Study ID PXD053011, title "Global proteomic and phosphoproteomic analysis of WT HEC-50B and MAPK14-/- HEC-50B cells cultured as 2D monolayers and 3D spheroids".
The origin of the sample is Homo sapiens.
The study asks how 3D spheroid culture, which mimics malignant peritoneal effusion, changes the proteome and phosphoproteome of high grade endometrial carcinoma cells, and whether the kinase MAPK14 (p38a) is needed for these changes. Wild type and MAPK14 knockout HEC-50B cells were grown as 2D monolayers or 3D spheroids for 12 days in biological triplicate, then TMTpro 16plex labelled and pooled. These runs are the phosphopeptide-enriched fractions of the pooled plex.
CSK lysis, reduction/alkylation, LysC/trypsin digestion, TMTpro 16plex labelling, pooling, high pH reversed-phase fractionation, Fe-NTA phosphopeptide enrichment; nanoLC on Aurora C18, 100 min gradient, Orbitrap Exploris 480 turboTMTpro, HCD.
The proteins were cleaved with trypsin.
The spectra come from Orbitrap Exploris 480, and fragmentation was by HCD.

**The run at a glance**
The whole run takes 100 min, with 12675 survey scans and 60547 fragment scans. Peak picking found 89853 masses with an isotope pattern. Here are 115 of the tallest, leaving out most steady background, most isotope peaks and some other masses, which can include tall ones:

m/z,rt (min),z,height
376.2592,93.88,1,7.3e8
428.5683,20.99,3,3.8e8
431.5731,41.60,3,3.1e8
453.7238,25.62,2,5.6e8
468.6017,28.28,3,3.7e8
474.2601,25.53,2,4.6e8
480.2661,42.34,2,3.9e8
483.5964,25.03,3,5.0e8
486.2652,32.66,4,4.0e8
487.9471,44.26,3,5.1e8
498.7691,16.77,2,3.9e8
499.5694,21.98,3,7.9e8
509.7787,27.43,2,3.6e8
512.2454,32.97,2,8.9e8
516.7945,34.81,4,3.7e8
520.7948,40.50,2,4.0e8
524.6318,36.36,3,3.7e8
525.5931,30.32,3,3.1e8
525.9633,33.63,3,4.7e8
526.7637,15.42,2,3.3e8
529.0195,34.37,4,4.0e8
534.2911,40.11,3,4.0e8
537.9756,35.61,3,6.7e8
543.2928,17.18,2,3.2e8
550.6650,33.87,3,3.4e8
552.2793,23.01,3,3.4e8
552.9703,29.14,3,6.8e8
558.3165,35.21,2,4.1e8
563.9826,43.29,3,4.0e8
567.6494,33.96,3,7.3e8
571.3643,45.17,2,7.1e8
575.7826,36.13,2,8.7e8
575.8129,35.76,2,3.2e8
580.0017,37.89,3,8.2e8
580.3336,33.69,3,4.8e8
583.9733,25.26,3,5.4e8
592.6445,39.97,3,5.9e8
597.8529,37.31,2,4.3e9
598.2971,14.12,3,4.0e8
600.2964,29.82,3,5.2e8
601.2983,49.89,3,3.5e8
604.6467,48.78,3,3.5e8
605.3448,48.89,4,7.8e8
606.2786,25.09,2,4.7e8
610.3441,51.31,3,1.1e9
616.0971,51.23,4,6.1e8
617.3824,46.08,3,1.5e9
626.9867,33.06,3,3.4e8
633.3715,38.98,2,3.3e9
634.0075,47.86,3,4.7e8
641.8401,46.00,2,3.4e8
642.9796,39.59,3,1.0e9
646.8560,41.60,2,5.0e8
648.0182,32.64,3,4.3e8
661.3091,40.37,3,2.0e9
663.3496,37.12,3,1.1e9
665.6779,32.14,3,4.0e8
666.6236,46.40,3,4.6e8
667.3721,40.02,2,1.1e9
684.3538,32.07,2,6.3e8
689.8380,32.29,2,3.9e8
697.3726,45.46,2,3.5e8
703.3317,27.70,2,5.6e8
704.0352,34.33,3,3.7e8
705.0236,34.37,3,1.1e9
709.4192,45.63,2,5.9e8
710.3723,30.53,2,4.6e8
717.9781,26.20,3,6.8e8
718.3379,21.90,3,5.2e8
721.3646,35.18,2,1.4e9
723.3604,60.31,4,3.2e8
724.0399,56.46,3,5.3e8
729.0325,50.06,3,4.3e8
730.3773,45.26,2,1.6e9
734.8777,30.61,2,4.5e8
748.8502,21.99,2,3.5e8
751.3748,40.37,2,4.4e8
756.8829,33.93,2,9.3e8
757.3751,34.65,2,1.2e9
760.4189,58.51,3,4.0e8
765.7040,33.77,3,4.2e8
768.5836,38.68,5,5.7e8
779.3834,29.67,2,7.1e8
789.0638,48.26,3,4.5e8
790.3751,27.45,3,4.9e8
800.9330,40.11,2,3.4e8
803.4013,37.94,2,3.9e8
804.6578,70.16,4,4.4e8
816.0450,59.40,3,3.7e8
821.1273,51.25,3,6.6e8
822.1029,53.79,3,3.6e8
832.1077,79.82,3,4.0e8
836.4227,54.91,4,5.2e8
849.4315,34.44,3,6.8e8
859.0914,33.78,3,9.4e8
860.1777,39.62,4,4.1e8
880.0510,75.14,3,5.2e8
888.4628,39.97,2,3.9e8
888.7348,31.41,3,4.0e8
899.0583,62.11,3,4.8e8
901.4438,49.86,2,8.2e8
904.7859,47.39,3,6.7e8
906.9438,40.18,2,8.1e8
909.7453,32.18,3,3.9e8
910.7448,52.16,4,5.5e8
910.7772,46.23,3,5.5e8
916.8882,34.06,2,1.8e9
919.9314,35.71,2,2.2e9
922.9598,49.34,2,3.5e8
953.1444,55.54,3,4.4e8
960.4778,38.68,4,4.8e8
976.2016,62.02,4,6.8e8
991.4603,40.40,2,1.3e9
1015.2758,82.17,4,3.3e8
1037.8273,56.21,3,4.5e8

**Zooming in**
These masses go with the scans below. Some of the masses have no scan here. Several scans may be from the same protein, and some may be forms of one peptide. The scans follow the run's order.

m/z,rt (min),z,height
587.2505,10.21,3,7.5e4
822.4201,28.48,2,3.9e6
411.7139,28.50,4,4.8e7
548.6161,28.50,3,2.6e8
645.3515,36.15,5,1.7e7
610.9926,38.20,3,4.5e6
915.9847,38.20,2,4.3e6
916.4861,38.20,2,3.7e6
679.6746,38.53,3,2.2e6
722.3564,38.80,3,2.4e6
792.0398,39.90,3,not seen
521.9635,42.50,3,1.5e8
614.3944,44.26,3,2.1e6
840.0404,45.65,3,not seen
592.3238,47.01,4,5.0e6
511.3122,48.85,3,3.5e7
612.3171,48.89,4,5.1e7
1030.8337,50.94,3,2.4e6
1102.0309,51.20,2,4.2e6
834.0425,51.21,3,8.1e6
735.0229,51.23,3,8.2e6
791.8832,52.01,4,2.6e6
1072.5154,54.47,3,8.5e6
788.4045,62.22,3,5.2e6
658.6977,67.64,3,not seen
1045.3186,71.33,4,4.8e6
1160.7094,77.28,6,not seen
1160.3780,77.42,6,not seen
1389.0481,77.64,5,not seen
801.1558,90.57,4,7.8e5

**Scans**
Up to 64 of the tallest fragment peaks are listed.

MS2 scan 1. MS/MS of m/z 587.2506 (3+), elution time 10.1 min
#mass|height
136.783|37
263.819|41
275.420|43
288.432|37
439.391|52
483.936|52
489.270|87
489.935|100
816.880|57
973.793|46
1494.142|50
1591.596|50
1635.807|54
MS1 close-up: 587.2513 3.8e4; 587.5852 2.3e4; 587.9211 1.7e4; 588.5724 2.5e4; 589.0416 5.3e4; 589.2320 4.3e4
First choice: no confident match

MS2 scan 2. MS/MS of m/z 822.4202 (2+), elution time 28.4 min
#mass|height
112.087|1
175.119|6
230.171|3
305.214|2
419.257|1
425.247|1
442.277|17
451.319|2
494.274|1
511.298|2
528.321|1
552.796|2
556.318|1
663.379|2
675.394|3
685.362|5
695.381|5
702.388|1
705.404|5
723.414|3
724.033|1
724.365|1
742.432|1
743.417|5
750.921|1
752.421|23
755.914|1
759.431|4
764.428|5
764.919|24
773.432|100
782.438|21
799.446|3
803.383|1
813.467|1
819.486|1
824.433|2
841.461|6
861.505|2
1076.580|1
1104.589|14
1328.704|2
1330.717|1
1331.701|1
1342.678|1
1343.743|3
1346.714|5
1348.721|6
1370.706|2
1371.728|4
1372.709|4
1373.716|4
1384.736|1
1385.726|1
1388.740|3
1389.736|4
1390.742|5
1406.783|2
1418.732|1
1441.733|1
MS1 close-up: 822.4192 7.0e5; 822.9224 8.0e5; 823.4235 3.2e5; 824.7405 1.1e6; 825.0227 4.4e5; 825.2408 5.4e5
First choice: (+304.21)-GGHERPPS(+79.97)PGLR [0.99]
Protein: Pleckstrin homology-like domain family B member 1 (PHLDB1, Q86UU1)
Fragment assignments: R-NH3 immonium at 112.09; y1 at 175.12; cleaved tag at 305.21; b2 at 419.26; y4-NH3 at 425.25; y4 at 442.28; y5-H3PO4 at 511.30; a3 at 528.32; b8-H3PO4++ at 552.80; b3 at 556.32; b4 at 685.36; y7-H3PO4 at 705.40; parent-H3PO4++ at 773.43; y7 at 803.38; a5 at 813.47; b5-NH3 at 824.43; b5 at 841.46; y8-H3PO4 at 861.51; b8-H3PO4 at 1104.59

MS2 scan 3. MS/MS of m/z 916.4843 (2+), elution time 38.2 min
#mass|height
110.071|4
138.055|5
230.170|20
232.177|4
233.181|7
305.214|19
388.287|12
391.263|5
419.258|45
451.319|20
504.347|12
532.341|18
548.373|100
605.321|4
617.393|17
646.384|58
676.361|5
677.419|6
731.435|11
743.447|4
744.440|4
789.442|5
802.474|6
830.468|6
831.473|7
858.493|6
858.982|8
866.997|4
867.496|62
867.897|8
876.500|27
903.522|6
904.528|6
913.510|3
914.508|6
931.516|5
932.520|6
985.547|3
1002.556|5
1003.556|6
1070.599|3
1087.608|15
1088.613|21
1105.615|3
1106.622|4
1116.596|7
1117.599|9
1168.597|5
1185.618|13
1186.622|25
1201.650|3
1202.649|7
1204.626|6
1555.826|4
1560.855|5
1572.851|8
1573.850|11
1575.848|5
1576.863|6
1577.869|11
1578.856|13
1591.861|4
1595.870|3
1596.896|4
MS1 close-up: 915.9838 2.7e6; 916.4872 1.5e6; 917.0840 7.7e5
First choice: (+304.21)-NINPSTANS(+79.97)PK(+304.21) picked at isotope +1 [0.99]
Protein: Transcriptional coactivator YAP1 (YAP1, P46937)
Fragment assignments: cleaved tag at 305.21; a1 at 391.26; b1 at 419.26; y1 at 451.32; a2 at 504.35; b2 at 532.34; y2 at 548.37; y3-H3PO4 at 617.39; b3 at 646.38; y4-H3PO4 at 731.44; y5-H3PO4 at 802.47; b5 at 830.47; b5 13C at 831.47; parent-H3PO4++ at 867.00; parent-H3PO4++ 13C at 867.50; y6-H3PO4 at 903.52; y6-H3PO4 13C at 904.53; b6-H2O at 913.51; b6-H2O 13C at 914.51; b6 at 931.52; b6 13C at 932.52; b7 at 1002.56; b7 13C at 1003.56; y8-H3PO4 at 1087.61; y8-H3PO4 13C at 1088.61; b8 at 1116.60; b8 13C at 1117.60; b9-H3PO4 at 1185.62; b9-H3PO4 13C at 1186.62; y9-H3PO4 at 1201.65; y9-H3PO4 13C at 1202.65

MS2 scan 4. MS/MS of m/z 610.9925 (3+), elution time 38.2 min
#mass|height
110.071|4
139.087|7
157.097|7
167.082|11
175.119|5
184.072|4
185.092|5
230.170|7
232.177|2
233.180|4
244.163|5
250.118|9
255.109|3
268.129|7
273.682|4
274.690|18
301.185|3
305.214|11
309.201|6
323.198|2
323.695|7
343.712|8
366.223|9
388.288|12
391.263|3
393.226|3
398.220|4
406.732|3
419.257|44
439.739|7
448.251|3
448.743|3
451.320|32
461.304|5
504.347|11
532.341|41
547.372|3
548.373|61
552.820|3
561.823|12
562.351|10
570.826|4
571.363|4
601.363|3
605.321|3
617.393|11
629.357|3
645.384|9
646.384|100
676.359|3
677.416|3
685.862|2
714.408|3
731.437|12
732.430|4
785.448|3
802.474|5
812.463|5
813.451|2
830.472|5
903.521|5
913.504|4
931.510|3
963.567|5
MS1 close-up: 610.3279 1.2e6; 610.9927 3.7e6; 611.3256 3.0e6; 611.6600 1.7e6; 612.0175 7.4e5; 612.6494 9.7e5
First choice: (+304.21)-NINPSTANS(+79.97)PK(+304.21) [0.99]
Protein: Transcriptional coactivator YAP1 (YAP1, P46937)
Fragment assignments: int(PS-CO) at 157.10; int(PS-H2O) at 167.08; int(PS) at 185.09; y2++ at 274.69; cleaved tag at 305.21; y3-H3PO4++ at 309.20; y4-H3PO4++ at 366.22; a1 at 391.26; b1 at 419.26; y1 at 451.32; a2 at 504.35; b2 at 532.34; y2 at 548.37; parent-NH3+++ at 605.32; y3-H3PO4 at 617.39; b3-NH3 at 629.36; b3 at 646.38; y4-H3PO4 at 731.44; y5-H3PO4 at 802.47; b5-H2O at 812.46; b5 at 830.47; y6-H3PO4 at 903.52; b6-H2O at 913.50; b6 at 931.51

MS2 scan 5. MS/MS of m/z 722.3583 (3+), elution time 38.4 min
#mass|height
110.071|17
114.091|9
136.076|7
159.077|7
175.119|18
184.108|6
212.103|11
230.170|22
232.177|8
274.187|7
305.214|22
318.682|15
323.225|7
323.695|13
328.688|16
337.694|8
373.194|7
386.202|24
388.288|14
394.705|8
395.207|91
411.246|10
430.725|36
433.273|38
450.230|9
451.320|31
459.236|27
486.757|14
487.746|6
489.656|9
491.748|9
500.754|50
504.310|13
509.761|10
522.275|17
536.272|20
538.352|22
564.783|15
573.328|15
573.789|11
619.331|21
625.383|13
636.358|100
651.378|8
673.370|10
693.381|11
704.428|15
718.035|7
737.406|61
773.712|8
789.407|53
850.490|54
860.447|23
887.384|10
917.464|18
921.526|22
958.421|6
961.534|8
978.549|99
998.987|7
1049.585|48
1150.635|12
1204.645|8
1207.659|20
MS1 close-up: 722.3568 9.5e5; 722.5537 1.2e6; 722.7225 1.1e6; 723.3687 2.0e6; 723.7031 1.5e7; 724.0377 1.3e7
First choice: (+304.21)-QAS(+79.97)TDAGTAGALTPQHVR [0.90]; else (+304.21)-QAST(+79.97)DAGTAGALTPQHVR [0.10]
Same sequence; the site is what is uncertain.
Protein: Transcriptional coactivator YAP1 (YAP1, P46937)
Fragment assignments for the leading candidate: H immonium at 110.07; int(GT) at 159.08; y1 at 175.12; y2 at 274.19; cleaved tag at 305.21; y5++ at 318.68; y3 at 411.25; b1 at 433.27; b2 at 504.31; y4-NH3 at 522.28; b3-H3PO4 at 573.33; y5-NH3 at 619.33; y5 at 636.36; y6 at 737.41; b5-H3PO4 at 789.41; y7 at 850.49; b6-H3PO4 at 860.45; b5 at 887.38; b7-H3PO4 at 917.46; y8 at 921.53; b6 at 958.42; y9 at 978.55; y10 at 1049.59; y11 at 1150.64; y12 at 1207.66

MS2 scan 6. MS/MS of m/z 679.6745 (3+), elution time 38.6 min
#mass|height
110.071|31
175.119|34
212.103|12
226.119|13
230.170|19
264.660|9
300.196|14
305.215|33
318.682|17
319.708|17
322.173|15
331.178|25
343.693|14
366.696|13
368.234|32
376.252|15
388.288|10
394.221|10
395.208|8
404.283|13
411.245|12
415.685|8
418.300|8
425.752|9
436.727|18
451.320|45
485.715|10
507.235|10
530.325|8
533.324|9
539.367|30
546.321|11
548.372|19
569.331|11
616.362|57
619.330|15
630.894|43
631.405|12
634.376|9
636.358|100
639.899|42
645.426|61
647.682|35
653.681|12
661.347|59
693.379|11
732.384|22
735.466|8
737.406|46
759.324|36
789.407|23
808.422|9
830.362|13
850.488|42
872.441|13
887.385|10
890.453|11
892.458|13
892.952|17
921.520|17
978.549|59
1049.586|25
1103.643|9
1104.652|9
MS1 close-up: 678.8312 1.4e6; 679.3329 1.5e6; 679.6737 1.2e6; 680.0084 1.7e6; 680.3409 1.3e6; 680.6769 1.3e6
Compared with scan 5, the neutral mass is about 128.05 Da lighter. Recurring here: scan 5's y3, y5, y5++, y6, y7, y8, y9 and y10. Shifted by that mass: that scan's b2 to 376.25 (b1 here), b5 to 759.32 (b4 here), b6 to 830.36 (b5 here).
First choice: (+304.21)-AS(+79.97)TDAGTAGALTPQHVR [0.70]; else (+304.21)-AST(+79.97)DAGTAGALTPQHVR [0.30]
Same sequence; the site is what is uncertain.
Protein: Transcriptional coactivator YAP1 (YAP1, P46937)
Fragment assignments for the leading candidate: H immonium at 110.07; y1 at 175.12; int(PQ) at 226.12; cleaved tag at 305.22; y5++ at 318.68; b1 at 376.25; y3-NH3 at 394.22; y3 at 411.25; y7++ at 425.75; b3-H3PO4 at 546.32; y5-NH3 at 619.33; y5 at 636.36; b4-H3PO4 at 661.35; b5-H3PO4 at 732.38; y6 at 737.41; b4 at 759.32; b6-H3PO4 at 789.41; b5 at 830.36; y7 at 850.49; b6 at 887.39; b7-H3PO4 at 890.45; y8 at 921.52; y9 at 978.55; y10 at 1049.59

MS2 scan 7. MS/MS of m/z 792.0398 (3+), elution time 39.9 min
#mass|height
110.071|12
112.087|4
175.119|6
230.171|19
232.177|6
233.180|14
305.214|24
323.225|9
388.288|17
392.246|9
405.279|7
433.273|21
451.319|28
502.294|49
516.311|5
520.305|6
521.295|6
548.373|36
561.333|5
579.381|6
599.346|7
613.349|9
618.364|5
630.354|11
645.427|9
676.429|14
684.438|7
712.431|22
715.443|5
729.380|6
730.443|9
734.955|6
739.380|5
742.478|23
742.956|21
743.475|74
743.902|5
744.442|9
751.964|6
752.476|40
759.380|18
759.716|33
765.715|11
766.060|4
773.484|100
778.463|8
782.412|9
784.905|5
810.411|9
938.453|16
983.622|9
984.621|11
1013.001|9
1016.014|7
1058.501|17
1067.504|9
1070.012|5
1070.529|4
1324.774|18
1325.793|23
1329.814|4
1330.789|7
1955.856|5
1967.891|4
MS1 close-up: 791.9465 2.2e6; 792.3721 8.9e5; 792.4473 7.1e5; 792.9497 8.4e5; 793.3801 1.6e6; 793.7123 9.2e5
First choice: (+304.21)-SS(+79.97)C(+57.02)SFETC(+57.02)PRPTEK(+304.21) [0.65]; else (+304.21)-SSC(+57.02)S(+79.97)FETC(+57.02)PRPTEK(+304.21) [0.25]
Same sequence; the site is what is uncertain.
Protein: Myosin phosphatase Rho-interacting protein (MPRIP, Q6WCQ1)
Fragment assignments for the leading candidate: R-NH3 immonium at 112.09; cleaved tag at 305.21; b1 at 392.25; y1 at 451.32; y6++ at 516.31; parent-H3PO4+++ at 759.38; parent-H3PO4+++ 13C at 759.72; y4 at 778.46; y10++ at 784.91

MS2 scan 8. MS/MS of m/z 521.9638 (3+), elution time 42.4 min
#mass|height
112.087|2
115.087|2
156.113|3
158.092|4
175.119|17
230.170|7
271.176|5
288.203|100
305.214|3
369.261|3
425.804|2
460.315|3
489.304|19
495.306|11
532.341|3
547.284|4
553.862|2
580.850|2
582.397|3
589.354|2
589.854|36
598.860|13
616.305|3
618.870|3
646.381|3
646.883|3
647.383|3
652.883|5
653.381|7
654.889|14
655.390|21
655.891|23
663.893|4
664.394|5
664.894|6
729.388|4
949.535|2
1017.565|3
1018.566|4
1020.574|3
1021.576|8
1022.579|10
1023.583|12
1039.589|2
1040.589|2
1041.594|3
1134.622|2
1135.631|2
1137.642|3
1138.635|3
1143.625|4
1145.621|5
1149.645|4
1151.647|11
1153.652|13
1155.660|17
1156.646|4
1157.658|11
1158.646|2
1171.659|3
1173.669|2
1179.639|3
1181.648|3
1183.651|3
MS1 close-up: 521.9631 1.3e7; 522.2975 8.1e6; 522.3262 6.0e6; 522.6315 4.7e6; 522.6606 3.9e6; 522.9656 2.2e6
First choice: (+304.21)-K(+304.21)LS(+79.97)SGDLR [0.80]
Protein: Pleckstrin homology-like domain family B member 1 (PHLDB1, Q86UU1), if the peptide is right
Fragment assignments: R-NH3 immonium at 112.09; y1-NH3 at 158.09; y1 at 175.12; y2-NH3 at 271.18; y2 at 288.20; cleaved tag at 305.21; b1++ at 369.26; b2++ at 425.80; b3-H3PO4++ at 460.32; parent-H3PO4+++ at 489.30; b5-H3PO4++ at 532.34; y5 at 547.28; b6-H3PO4++ at 589.85; y6-H3PO4 at 616.31; y7-H3PO4 at 729.39

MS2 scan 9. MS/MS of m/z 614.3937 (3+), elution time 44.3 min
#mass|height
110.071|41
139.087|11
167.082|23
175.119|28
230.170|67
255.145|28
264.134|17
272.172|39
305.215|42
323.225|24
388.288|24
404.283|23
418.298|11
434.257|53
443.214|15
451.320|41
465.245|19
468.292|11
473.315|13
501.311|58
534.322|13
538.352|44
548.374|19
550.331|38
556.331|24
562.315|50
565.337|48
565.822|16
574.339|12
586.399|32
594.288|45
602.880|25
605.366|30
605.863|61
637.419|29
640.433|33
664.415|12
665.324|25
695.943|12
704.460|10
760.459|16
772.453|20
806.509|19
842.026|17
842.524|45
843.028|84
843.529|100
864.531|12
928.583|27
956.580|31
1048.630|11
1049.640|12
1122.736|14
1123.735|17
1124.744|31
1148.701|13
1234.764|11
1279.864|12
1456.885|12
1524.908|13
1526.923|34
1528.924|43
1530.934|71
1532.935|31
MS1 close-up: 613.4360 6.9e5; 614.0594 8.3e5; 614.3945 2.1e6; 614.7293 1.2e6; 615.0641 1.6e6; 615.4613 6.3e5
First choice: (+304.21)-EQPLK(+304.21)VSK(+304.21) [0.99]
Protein: Alpha-1-antiproteinase (SERPINA1, P34955, Bos taurus), a common contaminant
Fragment assignments: cleaved tag at 305.22; b1 at 434.26; y1 at 451.32; a2 at 534.32; y2 at 538.35; b2 at 562.32; b5++ at 602.88; y3 at 637.42; y6++ at 640.43; y7++ at 704.46; b4 at 772.45; y6 at 1279.86

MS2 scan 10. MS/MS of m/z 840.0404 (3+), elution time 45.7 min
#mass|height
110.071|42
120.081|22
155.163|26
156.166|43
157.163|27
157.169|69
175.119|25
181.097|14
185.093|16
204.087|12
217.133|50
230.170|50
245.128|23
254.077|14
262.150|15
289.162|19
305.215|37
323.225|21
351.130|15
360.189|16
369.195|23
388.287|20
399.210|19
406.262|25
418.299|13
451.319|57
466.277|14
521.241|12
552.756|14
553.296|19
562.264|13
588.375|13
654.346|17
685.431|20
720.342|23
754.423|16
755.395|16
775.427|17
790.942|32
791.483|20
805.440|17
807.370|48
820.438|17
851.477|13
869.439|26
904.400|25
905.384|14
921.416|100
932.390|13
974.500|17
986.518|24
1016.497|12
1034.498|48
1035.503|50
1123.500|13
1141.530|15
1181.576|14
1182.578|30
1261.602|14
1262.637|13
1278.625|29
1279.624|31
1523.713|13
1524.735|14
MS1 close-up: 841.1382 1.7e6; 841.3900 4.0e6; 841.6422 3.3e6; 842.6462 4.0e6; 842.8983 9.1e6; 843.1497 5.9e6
First choice: (+304.21)-TM(+15.99)TTNSS(+79.97)DPFLNSGTYHSR picked at isotope +2 [0.50]; else (+304.21)-TM(+15.99)TTNS(+79.97)SDPFLNSGTYHSR picked at isotope +2 [0.45]
Same sequence; the site is what is uncertain.
Protein: Transcriptional coactivator YAP1 (YAP1, P46937)
Fragment assignments for the leading candidate: H immonium at 110.07; F immonium at 120.08; y1 at 175.12; y2-NH3 at 245.13; y2 at 262.15; cleaved tag at 305.22; y3 at 399.21; b1 at 406.26; b2 at 553.30; b3 at 654.35; y6 at 720.34; b4 at 755.40; b5-CH4SO at 805.44; y7 at 807.37; b5 at 869.44; y8-NH3 at 904.40; y8 at 921.42; y9-H2O at 1016.50; y9 at 1034.50; y9 13C at 1035.50; y10 at 1181.58; y10 13C at 1182.58; y11-NH3 at 1261.60; y11 at 1278.63; y11 13C at 1279.62

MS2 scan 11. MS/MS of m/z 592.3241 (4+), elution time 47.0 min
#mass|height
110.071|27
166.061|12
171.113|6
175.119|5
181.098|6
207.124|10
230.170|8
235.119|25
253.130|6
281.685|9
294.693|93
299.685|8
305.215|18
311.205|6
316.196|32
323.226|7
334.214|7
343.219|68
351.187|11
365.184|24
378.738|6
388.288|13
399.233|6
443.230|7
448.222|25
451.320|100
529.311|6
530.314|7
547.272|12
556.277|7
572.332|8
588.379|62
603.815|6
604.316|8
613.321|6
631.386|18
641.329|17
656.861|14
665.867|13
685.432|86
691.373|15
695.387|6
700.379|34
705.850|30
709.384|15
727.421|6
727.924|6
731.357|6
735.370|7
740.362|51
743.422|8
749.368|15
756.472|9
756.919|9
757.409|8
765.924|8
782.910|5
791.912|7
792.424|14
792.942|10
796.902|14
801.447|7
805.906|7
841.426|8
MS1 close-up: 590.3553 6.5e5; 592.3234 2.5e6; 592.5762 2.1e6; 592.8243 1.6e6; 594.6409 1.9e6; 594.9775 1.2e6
First choice: (+304.21)-TRS(+79.97)PSPTLGESLAPHK(+304.21) [0.95]
Protein: Pleckstrin homology-like domain family B member 1 (PHLDB1, Q86UU1)
Fragment assignments: H immonium at 110.07; int(LG) at 171.11; int(PH-CO) at 207.12; int(PH) at 235.12; b2++ at 281.69; y2++ at 294.69; cleaved tag at 305.22; b3-H3PO4++ at 316.20; y3++ at 343.22; b3++ at 365.18; y4++ at 378.74; b5-H2O++ at 448.22; y1 at 451.32; b7-H2O++ at 547.27; b7++ at 556.28; y2 at 588.38; b8-H2O++ at 603.82; b8-H2O++ 13C at 604.32; b3-H3PO4 at 631.39; b9++ at 641.33; b10-H3PO4++ at 656.86; y3 at 685.43; b11-H3PO4++ at 700.38; b10++ at 705.85; y11++ at 727.42; y11++ 13C at 727.92; b11-H2O++ at 740.36; b11++ at 749.37; y4 at 756.47; b12-H3PO4++ at 756.92; b12-H2O++ at 796.90; b12++ at 805.91; b13++ at 841.43

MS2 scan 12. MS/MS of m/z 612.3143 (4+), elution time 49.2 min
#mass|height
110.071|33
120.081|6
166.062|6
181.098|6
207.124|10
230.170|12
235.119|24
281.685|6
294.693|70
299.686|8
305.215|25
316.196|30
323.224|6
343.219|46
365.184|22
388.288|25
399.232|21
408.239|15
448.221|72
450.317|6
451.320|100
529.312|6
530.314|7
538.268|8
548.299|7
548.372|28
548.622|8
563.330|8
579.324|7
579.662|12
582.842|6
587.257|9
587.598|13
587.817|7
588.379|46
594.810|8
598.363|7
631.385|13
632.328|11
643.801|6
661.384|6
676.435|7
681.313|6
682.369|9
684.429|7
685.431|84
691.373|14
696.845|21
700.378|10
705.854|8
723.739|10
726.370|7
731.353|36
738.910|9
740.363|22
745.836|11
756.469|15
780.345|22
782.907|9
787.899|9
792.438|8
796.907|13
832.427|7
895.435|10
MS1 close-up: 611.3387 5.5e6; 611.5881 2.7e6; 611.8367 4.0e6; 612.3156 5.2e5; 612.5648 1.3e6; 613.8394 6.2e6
Relative to scan 11, the neutral mass is about 79.96 Da heavier. The peaks in common include scan 11's b2++, b3++, y1, y2, y2++, y3, y3++ and y4. Moved by the same mass, divided by the ion's charge: that scan's b9++ to 681.31, b10++ to 745.84.
First choice: (+304.21)-TRS(+79.97)PS(+79.97)PTLGESLAPHK(+304.21) [0.95]
Protein: Pleckstrin homology-like domain family B member 1 (PHLDB1, Q86UU1)
Fragment assignments: H immonium at 110.07; int(PH-CO) at 207.12; int(PH) at 235.12; b2++ at 281.69; y2++ at 294.69; cleaved tag at 305.22; b3-H3PO4++ at 316.20; y3++ at 343.22; b3++ at 365.18; b5-H3PO4++ at 448.22; y1 at 451.32; b7-H2O++ at 587.26; parent-H3PO4++++ at 587.82; y2 at 588.38; b3-H3PO4 at 631.39; b9-H3PO4++ at 632.33; b8-H2O++ at 643.80; b9++ at 681.31; y3 at 685.43; b10-H3PO4++ at 696.85; b11-H3PO4++ at 740.36; b10++ at 745.84; y4 at 756.47; b11-H2O++ at 780.35; b12-H3PO4++ at 796.91; b13-H3PO4++ at 832.43; b5-H3PO4 at 895.44

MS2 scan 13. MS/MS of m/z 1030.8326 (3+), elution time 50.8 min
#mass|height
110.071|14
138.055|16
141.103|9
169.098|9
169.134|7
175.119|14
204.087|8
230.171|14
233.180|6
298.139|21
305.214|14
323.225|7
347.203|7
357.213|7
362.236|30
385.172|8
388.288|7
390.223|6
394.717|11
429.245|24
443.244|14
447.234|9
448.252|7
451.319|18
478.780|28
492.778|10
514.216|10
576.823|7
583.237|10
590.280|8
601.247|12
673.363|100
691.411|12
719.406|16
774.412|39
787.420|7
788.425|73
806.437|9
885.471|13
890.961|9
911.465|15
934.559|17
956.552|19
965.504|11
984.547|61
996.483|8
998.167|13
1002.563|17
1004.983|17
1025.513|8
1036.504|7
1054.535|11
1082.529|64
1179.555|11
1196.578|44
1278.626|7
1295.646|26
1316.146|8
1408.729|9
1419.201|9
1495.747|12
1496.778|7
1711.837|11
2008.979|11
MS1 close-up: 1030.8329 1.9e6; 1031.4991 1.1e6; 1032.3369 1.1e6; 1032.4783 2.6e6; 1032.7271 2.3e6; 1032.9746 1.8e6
First choice: (+304.21)-GPPYS(+79.97)PVPAESESLVNGNHTPQTATR [0.99]
Protein: Pleckstrin homology-like domain family B member 1 (PHLDB1, Q86UU1)
Fragment assignments: H immonium at 110.07; int(PA-CO) at 141.10; int(PA) at 169.10; y1 at 175.12; int(PAE) at 298.14; cleaved tag at 305.21; y3 at 347.20; b1 at 362.24; int(PAES) at 385.17; y8-H2O++ at 447.23; y4 at 448.25; int(PAESE) at 514.22; y11-NH3++ at 590.28; int(PAESES) at 601.25; y6 at 673.36; a4 at 691.41; b4 at 719.41; y7 at 774.41; b5-H3PO4 at 788.43; b6-H3PO4 at 885.47; y8 at 911.47; b7-H3PO4 at 984.55; y19-NH3++ at 996.48; parent-H3PO4+++ at 998.17; y19++ at 1004.98; y9 at 1025.51; a7 at 1054.54; b7 at 1082.53; y11 at 1196.58; y12-NH3 at 1278.63; y12 at 1295.65; y25-H3PO4++ at 1316.15; y13 at 1408.73; y16 at 1711.84

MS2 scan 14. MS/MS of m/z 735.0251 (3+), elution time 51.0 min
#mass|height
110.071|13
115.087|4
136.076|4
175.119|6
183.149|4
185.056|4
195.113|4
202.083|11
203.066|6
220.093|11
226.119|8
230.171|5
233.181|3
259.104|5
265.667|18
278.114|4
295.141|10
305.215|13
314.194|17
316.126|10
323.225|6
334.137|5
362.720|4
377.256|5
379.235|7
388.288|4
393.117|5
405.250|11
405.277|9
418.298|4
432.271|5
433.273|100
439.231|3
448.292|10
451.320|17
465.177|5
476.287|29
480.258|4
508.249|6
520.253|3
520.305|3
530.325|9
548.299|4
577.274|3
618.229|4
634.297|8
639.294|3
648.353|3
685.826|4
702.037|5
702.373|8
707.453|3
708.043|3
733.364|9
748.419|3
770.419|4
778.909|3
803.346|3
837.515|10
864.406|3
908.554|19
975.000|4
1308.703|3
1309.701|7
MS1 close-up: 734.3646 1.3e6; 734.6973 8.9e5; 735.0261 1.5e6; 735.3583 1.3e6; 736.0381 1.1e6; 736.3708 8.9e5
First choice: (+304.21)-QPPPLAPQS(+79.97)PQGGVMGGSN [0.90]
Protein: Transcriptional coactivator YAP1 (YAP1, P46937)
Fragment assignments: y2-H2O at 202.08; y2-NH3 at 203.07; y2 at 220.09; y3-H2O at 259.10; cleaved tag at 305.22; y4-H2O at 316.13; y4 at 334.14; int(PPLA) at 379.24; int(PQS(+79.97)) at 393.12; int(PPPL) at 405.25; a1 at 405.28; b1 at 433.27; int(PQGGV) at 439.23; y5 at 465.18; int(PPPLA) at 476.29; b2 at 530.33; int(PQS(+79.97)PQ) at 618.23; b5 at 837.52; b6 at 908.55

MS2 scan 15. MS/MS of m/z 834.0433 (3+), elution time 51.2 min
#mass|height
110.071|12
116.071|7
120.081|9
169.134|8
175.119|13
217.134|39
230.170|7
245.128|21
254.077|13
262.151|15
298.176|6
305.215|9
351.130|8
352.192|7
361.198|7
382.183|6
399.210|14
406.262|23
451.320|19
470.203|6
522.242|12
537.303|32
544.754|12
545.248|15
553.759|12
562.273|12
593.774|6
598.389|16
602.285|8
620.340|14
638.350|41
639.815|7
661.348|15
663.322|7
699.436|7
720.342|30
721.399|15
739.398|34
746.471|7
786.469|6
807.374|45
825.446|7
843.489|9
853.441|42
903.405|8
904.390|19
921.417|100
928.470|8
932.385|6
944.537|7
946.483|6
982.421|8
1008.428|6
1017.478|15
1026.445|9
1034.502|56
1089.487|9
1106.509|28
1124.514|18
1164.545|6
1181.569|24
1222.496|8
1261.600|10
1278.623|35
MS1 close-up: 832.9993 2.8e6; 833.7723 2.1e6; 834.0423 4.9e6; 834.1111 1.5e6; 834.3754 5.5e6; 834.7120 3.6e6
First choice: (+304.21)-TMTTNSS(+79.97)DPFLNSGTYHSR [0.60]; else (+304.21)-TMTTNS(+79.97)SDPFLNSGTYHSR [0.40]
Same sequence; the site is what is uncertain.
Protein: Transcriptional coactivator YAP1 (YAP1, P46937)
Fragment assignments for the leading candidate: H immonium at 110.07; F immonium at 120.08; y1 at 175.12; int(PF-CO) at 217.13; int(PF) at 245.13; y2 at 262.15; cleaved tag at 305.22; y3-NH3 at 382.18; y3 at 399.21; b1 at 406.26; b2 at 537.30; y4-NH3 at 545.25; y4 at 562.27; b3-H2O at 620.34; b3 at 638.35; y11++ at 639.82; y5 at 663.32; y6 at 720.34; b4 at 739.40; y7 at 807.37; a5 at 825.45; b5 at 853.44; y8-H2O at 903.41; y8-NH3 at 904.39; y8 at 921.42; y17++ at 982.42; y9-NH3 at 1017.48; y9 at 1034.50; b8-H3PO4 at 1124.51; y10-NH3 at 1164.55; y10 at 1181.57; b8 at 1222.50; y11-NH3 at 1261.60; y11 at 1278.62

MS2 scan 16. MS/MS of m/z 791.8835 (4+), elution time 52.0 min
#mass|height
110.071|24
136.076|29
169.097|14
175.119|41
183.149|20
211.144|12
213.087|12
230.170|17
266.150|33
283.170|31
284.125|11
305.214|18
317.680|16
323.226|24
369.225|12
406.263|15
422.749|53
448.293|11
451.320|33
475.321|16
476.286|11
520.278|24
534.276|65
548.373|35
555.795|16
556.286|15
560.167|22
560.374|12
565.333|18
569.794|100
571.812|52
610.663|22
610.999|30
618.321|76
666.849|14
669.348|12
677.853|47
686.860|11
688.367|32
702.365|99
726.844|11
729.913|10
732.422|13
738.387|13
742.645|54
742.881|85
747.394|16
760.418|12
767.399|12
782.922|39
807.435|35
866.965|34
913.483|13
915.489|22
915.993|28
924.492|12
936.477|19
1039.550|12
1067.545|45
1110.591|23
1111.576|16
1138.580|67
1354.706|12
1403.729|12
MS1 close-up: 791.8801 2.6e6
First choice: (+304.21)-RDFTNEAPPAPLPDASAS(+79.97)PLS(+79.97)PHRR picked at isotope +1 [0.80]; else (+304.21)-RDFTNEAPPAPLPDAS(+79.97)ASPLS(+79.97)PHRR picked at isotope +1 [0.10]
Same sequence; the site is what is uncertain.
Protein: Myosin phosphatase Rho-interacting protein (MPRIP, Q6WCQ1)
Fragment assignments for the leading candidate: H immonium at 110.07; int(AP) at 169.10; y1 at 175.12; int(PL-CO) at 183.15; int(PL) at 211.14; int(PD) at 213.09; int(APP) at 266.15; y4++ at 283.17; int(PDA) at 284.13; cleaved tag at 305.21; y5-H3PO4++ at 317.68; y7-H3PO4++ at 422.75; int(PPAPL) at 476.29; b6++ at 534.28; y4 at 565.33; b7++ at 569.79; b8++ at 618.32; b9++ at 666.85; b10++ at 702.37; y13-H3PO4++ at 726.84; b12++ at 807.44; b14++ at 913.48; a6 at 1039.55; b6 at 1067.55; a7 at 1110.59; b7 at 1138.58; b10 at 1403.73

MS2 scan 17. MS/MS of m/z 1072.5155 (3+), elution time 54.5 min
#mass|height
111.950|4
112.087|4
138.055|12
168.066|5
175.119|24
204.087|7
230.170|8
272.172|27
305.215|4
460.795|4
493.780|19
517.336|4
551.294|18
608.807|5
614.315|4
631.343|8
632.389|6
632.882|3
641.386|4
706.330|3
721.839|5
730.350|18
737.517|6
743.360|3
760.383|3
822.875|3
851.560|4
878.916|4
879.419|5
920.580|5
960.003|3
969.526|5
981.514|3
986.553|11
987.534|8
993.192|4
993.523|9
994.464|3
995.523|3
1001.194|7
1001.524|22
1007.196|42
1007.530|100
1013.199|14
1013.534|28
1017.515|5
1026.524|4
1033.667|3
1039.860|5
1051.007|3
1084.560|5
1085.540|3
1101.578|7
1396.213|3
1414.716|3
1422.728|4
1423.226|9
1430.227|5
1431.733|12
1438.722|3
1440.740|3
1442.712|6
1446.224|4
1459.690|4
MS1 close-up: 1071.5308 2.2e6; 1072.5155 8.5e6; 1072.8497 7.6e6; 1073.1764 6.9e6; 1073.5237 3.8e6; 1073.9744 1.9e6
First choice: (+304.21)-K(+304.21)NS(+79.97)ITEIS(+79.97)DNEDDLLEYHRR [0.65]; else (+304.21)-K(+304.21)NS(+79.97)IT(+79.97)EISDNEDDLLEYHRR [0.30]
Same sequence; the site is what is uncertain.
Protein: Pleckstrin homology-like domain family B member 1 (PHLDB1, Q86UU1)
Fragment assignments for the leading candidate: R-NH3 immonium at 112.09; y1 at 175.12; cleaved tag at 305.22; b3-H3PO4++ at 460.80; y7++ at 493.78; b4-H3PO4++ at 517.34; y8++ at 551.29; y9++ at 608.81; y4-NH3 at 614.32; y4 at 631.34; y11-NH3++ at 721.84; y11++ at 730.35; b1 at 737.52; y5-NH3 at 743.36; y5 at 760.38; b2 at 851.56; b9++ at 878.92; b9++ 13C at 879.42; b3-H3PO4 at 920.58; y7-NH3 at 969.53; y7 at 986.55; b3-NH3 at 1001.52; b4-H3PO4 at 1033.67; parent-H3PO4+++ at 1039.86; y8-NH3 at 1084.56; y8 at 1101.58; y11 at 1459.69

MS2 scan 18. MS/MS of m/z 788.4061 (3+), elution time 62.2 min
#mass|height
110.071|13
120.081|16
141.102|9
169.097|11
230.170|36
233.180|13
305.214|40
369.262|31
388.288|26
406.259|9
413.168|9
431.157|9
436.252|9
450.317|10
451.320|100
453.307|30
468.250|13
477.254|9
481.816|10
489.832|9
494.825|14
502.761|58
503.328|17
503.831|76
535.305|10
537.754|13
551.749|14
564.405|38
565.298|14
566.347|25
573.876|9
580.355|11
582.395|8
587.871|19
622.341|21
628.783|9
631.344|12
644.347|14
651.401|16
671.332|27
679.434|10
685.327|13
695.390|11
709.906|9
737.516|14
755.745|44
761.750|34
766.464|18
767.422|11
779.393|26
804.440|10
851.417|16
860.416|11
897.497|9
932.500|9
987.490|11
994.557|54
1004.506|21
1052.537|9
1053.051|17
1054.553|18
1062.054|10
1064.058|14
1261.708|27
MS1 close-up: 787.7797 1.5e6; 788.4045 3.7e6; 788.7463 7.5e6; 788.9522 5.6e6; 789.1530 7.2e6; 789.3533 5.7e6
First choice: (+304.21)-MEVDRS(+79.97)PGLPMSDLK(+304.21) [0.99]
Protein: Myosin phosphatase Rho-interacting protein (MPRIP, Q6WCQ1)
Fragment assignments: cleaved tag at 305.21; int(PMSD) at 431.16; b1 at 436.25; y1 at 451.32; b5++ at 468.25; b6-H3PO4++ at 502.76; b6++ at 551.75; y2 at 564.41; b2 at 565.30; b8++ at 628.78; y3 at 679.43; b9++ at 685.33; parent-H3PO4+++ at 755.75; y4 at 766.46; b4 at 779.39; b13-H3PO4++ at 851.42; y5 at 897.50; y6 at 994.56; b6-H3PO4 at 1004.51; y9 at 1261.71

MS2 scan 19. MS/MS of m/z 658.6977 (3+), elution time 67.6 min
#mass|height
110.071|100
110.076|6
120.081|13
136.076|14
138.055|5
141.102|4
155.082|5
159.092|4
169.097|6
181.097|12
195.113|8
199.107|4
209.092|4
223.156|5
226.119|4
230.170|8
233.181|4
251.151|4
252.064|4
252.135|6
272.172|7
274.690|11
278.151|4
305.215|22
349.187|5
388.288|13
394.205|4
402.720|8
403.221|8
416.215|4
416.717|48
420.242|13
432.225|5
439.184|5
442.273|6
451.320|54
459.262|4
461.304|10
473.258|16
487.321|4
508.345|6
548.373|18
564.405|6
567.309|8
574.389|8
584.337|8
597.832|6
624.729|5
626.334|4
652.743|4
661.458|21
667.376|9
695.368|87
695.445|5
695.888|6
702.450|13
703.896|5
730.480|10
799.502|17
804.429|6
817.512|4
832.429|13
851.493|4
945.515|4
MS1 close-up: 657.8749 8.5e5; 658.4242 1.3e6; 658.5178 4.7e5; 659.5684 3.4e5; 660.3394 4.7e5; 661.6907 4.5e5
First choice: (+304.21)-DFQHLISS(+79.97)PLK(+304.21) picked at isotope +1 [0.85]; else (+304.21)-DFQHLIS(+79.97)SPLK(+304.21) picked at isotope +1 [0.10]
Same sequence; the site is what is uncertain.
Protein: Transcription termination factor 1 (TTF1, Q15361)
Fragment assignments for the leading candidate: H immonium at 110.07; F immonium at 120.08; int(HL-CO) at 223.16; int(HL) at 251.15; cleaved tag at 305.22; b4++ at 416.72; b1 at 420.24; y1 at 451.32; b5++ at 473.26; y2 at 564.41; b2 at 567.31; y3 at 661.46; a3 at 667.38; b3 at 695.37; y9++ at 703.90; y4-H3PO4 at 730.48; a4 at 804.43; y5-H3PO4 at 817.51; b4 at 832.43; b5 at 945.52

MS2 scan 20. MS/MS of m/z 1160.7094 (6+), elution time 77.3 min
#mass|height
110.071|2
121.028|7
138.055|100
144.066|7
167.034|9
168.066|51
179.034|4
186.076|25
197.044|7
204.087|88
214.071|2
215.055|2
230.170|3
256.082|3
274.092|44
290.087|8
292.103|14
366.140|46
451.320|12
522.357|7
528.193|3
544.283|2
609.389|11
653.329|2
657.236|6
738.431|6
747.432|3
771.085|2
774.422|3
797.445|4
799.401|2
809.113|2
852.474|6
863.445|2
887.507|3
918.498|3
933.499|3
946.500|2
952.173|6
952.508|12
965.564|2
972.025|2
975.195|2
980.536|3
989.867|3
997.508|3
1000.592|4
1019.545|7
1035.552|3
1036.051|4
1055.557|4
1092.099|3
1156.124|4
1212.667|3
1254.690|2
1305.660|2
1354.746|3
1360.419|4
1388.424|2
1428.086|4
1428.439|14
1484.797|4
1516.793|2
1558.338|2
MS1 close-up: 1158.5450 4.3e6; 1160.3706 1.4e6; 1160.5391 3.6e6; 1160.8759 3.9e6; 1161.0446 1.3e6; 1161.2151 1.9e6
First choice: no confident match

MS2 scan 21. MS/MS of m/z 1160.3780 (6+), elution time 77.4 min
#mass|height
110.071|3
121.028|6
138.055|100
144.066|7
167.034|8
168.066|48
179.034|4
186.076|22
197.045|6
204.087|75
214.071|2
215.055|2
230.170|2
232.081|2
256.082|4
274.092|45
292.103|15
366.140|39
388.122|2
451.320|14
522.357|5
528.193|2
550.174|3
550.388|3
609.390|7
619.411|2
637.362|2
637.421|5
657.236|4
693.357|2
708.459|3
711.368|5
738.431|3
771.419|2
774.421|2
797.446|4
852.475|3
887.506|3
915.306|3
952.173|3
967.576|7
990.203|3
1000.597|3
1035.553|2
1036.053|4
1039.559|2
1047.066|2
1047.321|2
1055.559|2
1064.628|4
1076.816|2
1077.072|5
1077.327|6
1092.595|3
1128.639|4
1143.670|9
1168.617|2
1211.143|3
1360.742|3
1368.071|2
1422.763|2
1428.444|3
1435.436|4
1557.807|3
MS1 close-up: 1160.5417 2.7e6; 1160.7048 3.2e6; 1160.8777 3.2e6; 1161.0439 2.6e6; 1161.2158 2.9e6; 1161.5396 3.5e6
First choice: no reliable match

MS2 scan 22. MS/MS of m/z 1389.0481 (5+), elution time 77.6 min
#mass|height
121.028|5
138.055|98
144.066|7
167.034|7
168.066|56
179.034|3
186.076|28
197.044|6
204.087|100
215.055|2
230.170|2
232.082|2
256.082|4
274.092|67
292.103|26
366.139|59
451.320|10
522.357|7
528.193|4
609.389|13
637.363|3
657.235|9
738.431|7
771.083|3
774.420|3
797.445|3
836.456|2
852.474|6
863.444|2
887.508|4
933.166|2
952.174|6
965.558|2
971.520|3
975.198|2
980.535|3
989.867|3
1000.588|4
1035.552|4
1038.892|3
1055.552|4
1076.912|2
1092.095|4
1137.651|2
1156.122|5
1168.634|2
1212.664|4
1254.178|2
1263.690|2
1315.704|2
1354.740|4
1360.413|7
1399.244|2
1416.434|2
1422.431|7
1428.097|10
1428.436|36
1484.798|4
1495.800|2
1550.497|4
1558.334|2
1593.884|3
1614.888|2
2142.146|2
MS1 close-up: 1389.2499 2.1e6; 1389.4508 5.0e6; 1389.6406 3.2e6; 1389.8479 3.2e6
First choice: (+304.21)-GFQHLLHTLNQPNHQLQLTTGNGLFIN(+2861.00)ESAK(+304.21) picked at isotope +1 [0.90]
Protein: Alpha-1-antiproteinase (SERPINA1, P34955, Bos taurus), a common contaminant
Fragment assignments: ox HexNAc fragment at 138.06; ox HexNAc fragment at 144.07; ox HexNAc-2H2O at 168.07; ox HexNAc-H2O at 186.08; ox HexNAc at 204.09; ox NeuAc-H2O at 274.09; ox NeuAc at 292.10; ox HexHexNAc at 366.14; y1 at 451.32; y2 at 522.36; ox Hex2HexNAc at 528.19; y3 at 609.39; b3 at 637.36; ox HexHexNAcNeuAc at 657.24; y4 at 738.43; b17+++ at 771.08; b4 at 774.42; b11++ at 797.45; y5 at 852.47; b5 at 887.51; b22+++ at 933.17; b23+++ at 952.17; y6 at 965.56; b14++ at 971.52; b24+++ at 989.87; b6 at 1000.59; b15++ at 1035.55; b25+++ at 1038.89; b16++ at 1092.10; b7 at 1137.65; b17++ at 1156.12; b18++ at 1212.66; b19-H2O++ at 1254.18; Y0+++ at 1360.41; b22++ at 1399.24; Y1+++ at 1428.10; Y1+++ 13C at 1428.44; Y2+++ at 1495.80; b11 at 1593.88

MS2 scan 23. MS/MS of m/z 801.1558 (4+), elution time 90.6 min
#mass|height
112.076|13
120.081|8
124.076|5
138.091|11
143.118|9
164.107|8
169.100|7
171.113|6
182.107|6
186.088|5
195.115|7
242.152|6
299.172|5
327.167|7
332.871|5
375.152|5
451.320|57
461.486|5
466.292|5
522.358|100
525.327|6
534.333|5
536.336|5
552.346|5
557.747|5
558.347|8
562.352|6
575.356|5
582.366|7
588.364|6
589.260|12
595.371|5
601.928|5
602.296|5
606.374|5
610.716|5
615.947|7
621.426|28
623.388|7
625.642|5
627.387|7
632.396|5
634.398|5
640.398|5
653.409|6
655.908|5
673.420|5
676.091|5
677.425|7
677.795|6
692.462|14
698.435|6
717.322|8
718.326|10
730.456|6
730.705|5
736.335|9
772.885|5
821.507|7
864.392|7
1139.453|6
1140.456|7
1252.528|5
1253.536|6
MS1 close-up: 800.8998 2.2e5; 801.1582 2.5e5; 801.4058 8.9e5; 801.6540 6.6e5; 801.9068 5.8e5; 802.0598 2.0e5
First choice: FDPTQFQDC(+57.02)IIQGLTETGTDLEAVAK(+304.21) [0.90]
Protein: eIF5-mimic protein 2 (BZW1, Q7L1Q6)
Fragment assignments: F immonium at 120.08; int(GL-CO) at 143.12; int(GL) at 171.11; int(QG) at 186.09; int(IQ) at 242.15; int(IQG) at 299.17; int(PTQ) at 327.17; int(TGTD) at 375.15; y1 at 451.32; y2 at 522.36; b5 at 589.26; int(PTQFQ) at 602.30; y3 at 621.43; y4 at 692.46; int(PTQFQD) at 717.32; b6-H2O at 718.33; b6 at 736.34; y5 at 821.51; b7 at 864.39; b9 at 1139.45; b9 13C at 1140.46; b10 at 1252.53; b10 13C at 1253.54

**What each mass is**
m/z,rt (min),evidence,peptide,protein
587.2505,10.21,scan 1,unknown,-
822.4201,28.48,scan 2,(+304.21)-GGHERPPS(+79.97)PGLR,PHLDB1
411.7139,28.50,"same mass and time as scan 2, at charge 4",(+304.21)-GGHERPPS(+79.97)PGLR,PHLDB1
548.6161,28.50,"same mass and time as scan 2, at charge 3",(+304.21)-GGHERPPS(+79.97)PGLR,PHLDB1
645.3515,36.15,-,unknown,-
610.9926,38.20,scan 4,(+304.21)-NINPSTANS(+79.97)PK(+304.21),YAP1
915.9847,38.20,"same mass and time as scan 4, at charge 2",(+304.21)-NINPSTANS(+79.97)PK(+304.21),YAP1
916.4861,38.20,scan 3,(+304.21)-NINPSTANS(+79.97)PK(+304.21) picked at isotope +1,YAP1
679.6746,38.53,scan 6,(+304.21)-AS(+79.97)TDAGTAGALTPQHVR (site uncertain),YAP1
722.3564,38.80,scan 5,(+304.21)-QAS(+79.97)TDAGTAGALTPQHVR (site uncertain),YAP1
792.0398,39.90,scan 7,(+304.21)-SS(+79.97)C(+57.02)SFETC(+57.02)PRPTEK(+304.21) (site uncertain),MPRIP
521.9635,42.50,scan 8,(+304.21)-K(+304.21)LS(+79.97)SGDLR (uncertain),"PHLDB1, if the peptide is right"
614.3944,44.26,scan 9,(+304.21)-EQPLK(+304.21)VSK(+304.21),"SERPINA1 of Bos taurus, a contaminant"
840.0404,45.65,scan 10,(+304.21)-TM(+15.99)TTNSS(+79.97)DPFLNSGTYHSR picked at isotope +2 (site uncertain),YAP1
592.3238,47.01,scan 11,(+304.21)-TRS(+79.97)PSPTLGESLAPHK(+304.21),PHLDB1
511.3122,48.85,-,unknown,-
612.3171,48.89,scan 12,(+304.21)-TRS(+79.97)PS(+79.97)PTLGESLAPHK(+304.21),PHLDB1
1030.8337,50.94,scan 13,(+304.21)-GPPYS(+79.97)PVPAESESLVNGNHTPQTATR,PHLDB1
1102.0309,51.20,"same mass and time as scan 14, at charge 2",(+304.21)-QPPPLAPQS(+79.97)PQGGVMGGSN,YAP1
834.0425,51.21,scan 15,(+304.21)-TMTTNSS(+79.97)DPFLNSGTYHSR (site uncertain),YAP1
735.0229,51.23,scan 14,(+304.21)-QPPPLAPQS(+79.97)PQGGVMGGSN,YAP1
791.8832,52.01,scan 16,(+304.21)-RDFTNEAPPAPLPDASAS(+79.97)PLS(+79.97)PHRR picked at isotope +1 (site uncertain),MPRIP
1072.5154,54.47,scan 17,(+304.21)-K(+304.21)NS(+79.97)ITEIS(+79.97)DNEDDLLEYHRR (site uncertain),PHLDB1
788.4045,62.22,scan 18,(+304.21)-MEVDRS(+79.97)PGLPMSDLK(+304.21),MPRIP
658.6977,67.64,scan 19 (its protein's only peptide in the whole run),(+304.21)-DFQHLISS(+79.97)PLK(+304.21) picked at isotope +1 (site uncertain),TTF1 (rests on one peptide)
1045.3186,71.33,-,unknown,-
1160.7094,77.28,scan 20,unknown,-
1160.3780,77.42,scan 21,unknown,-
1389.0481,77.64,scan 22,(+304.21)-GFQHLLHTLNQPNHQLQLTTGNGLFIN(+2861.00)ESAK(+304.21) picked at isotope +1,"SERPINA1 of Bos taurus, a contaminant"
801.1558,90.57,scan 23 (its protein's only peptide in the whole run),FDPTQFQDC(+57.02)IIQGLTETGTDLEAVAK(+304.21),BZW1 (rests on one peptide)

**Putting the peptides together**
- Scans 2, 11, 12, 13 and 17: 4 peptides of Pleckstrin homology-like domain family B member 1 (PHLDB1, Q86UU1). These scans cover residues 153-178, 317-328, 516-531 and 576-595 of its 1377 residues. Scan 8 may belong here too.
- Scans 3, 4, 5, 6, 10, 14 and 15: 5 peptides of Transcriptional coactivator YAP1 (YAP1, P46937). These scans cover residues 107-124, 281-299, 332-342 and 376-394 of its 504 residues.
- Scans 7, 16 and 18: 3 peptides of Myosin phosphatase Rho-interacting protein (MPRIP, Q6WCQ1). These scans cover residues 345-369, 501-514 and 614-628 of its 1025 residues.
- Scans 9 and 22: 2 peptides of Alpha-1-antiproteinase (SERPINA1, P34955, Bos taurus), a common contaminant. These scans cover residues 117-147 and 346-353 of its 416 residues.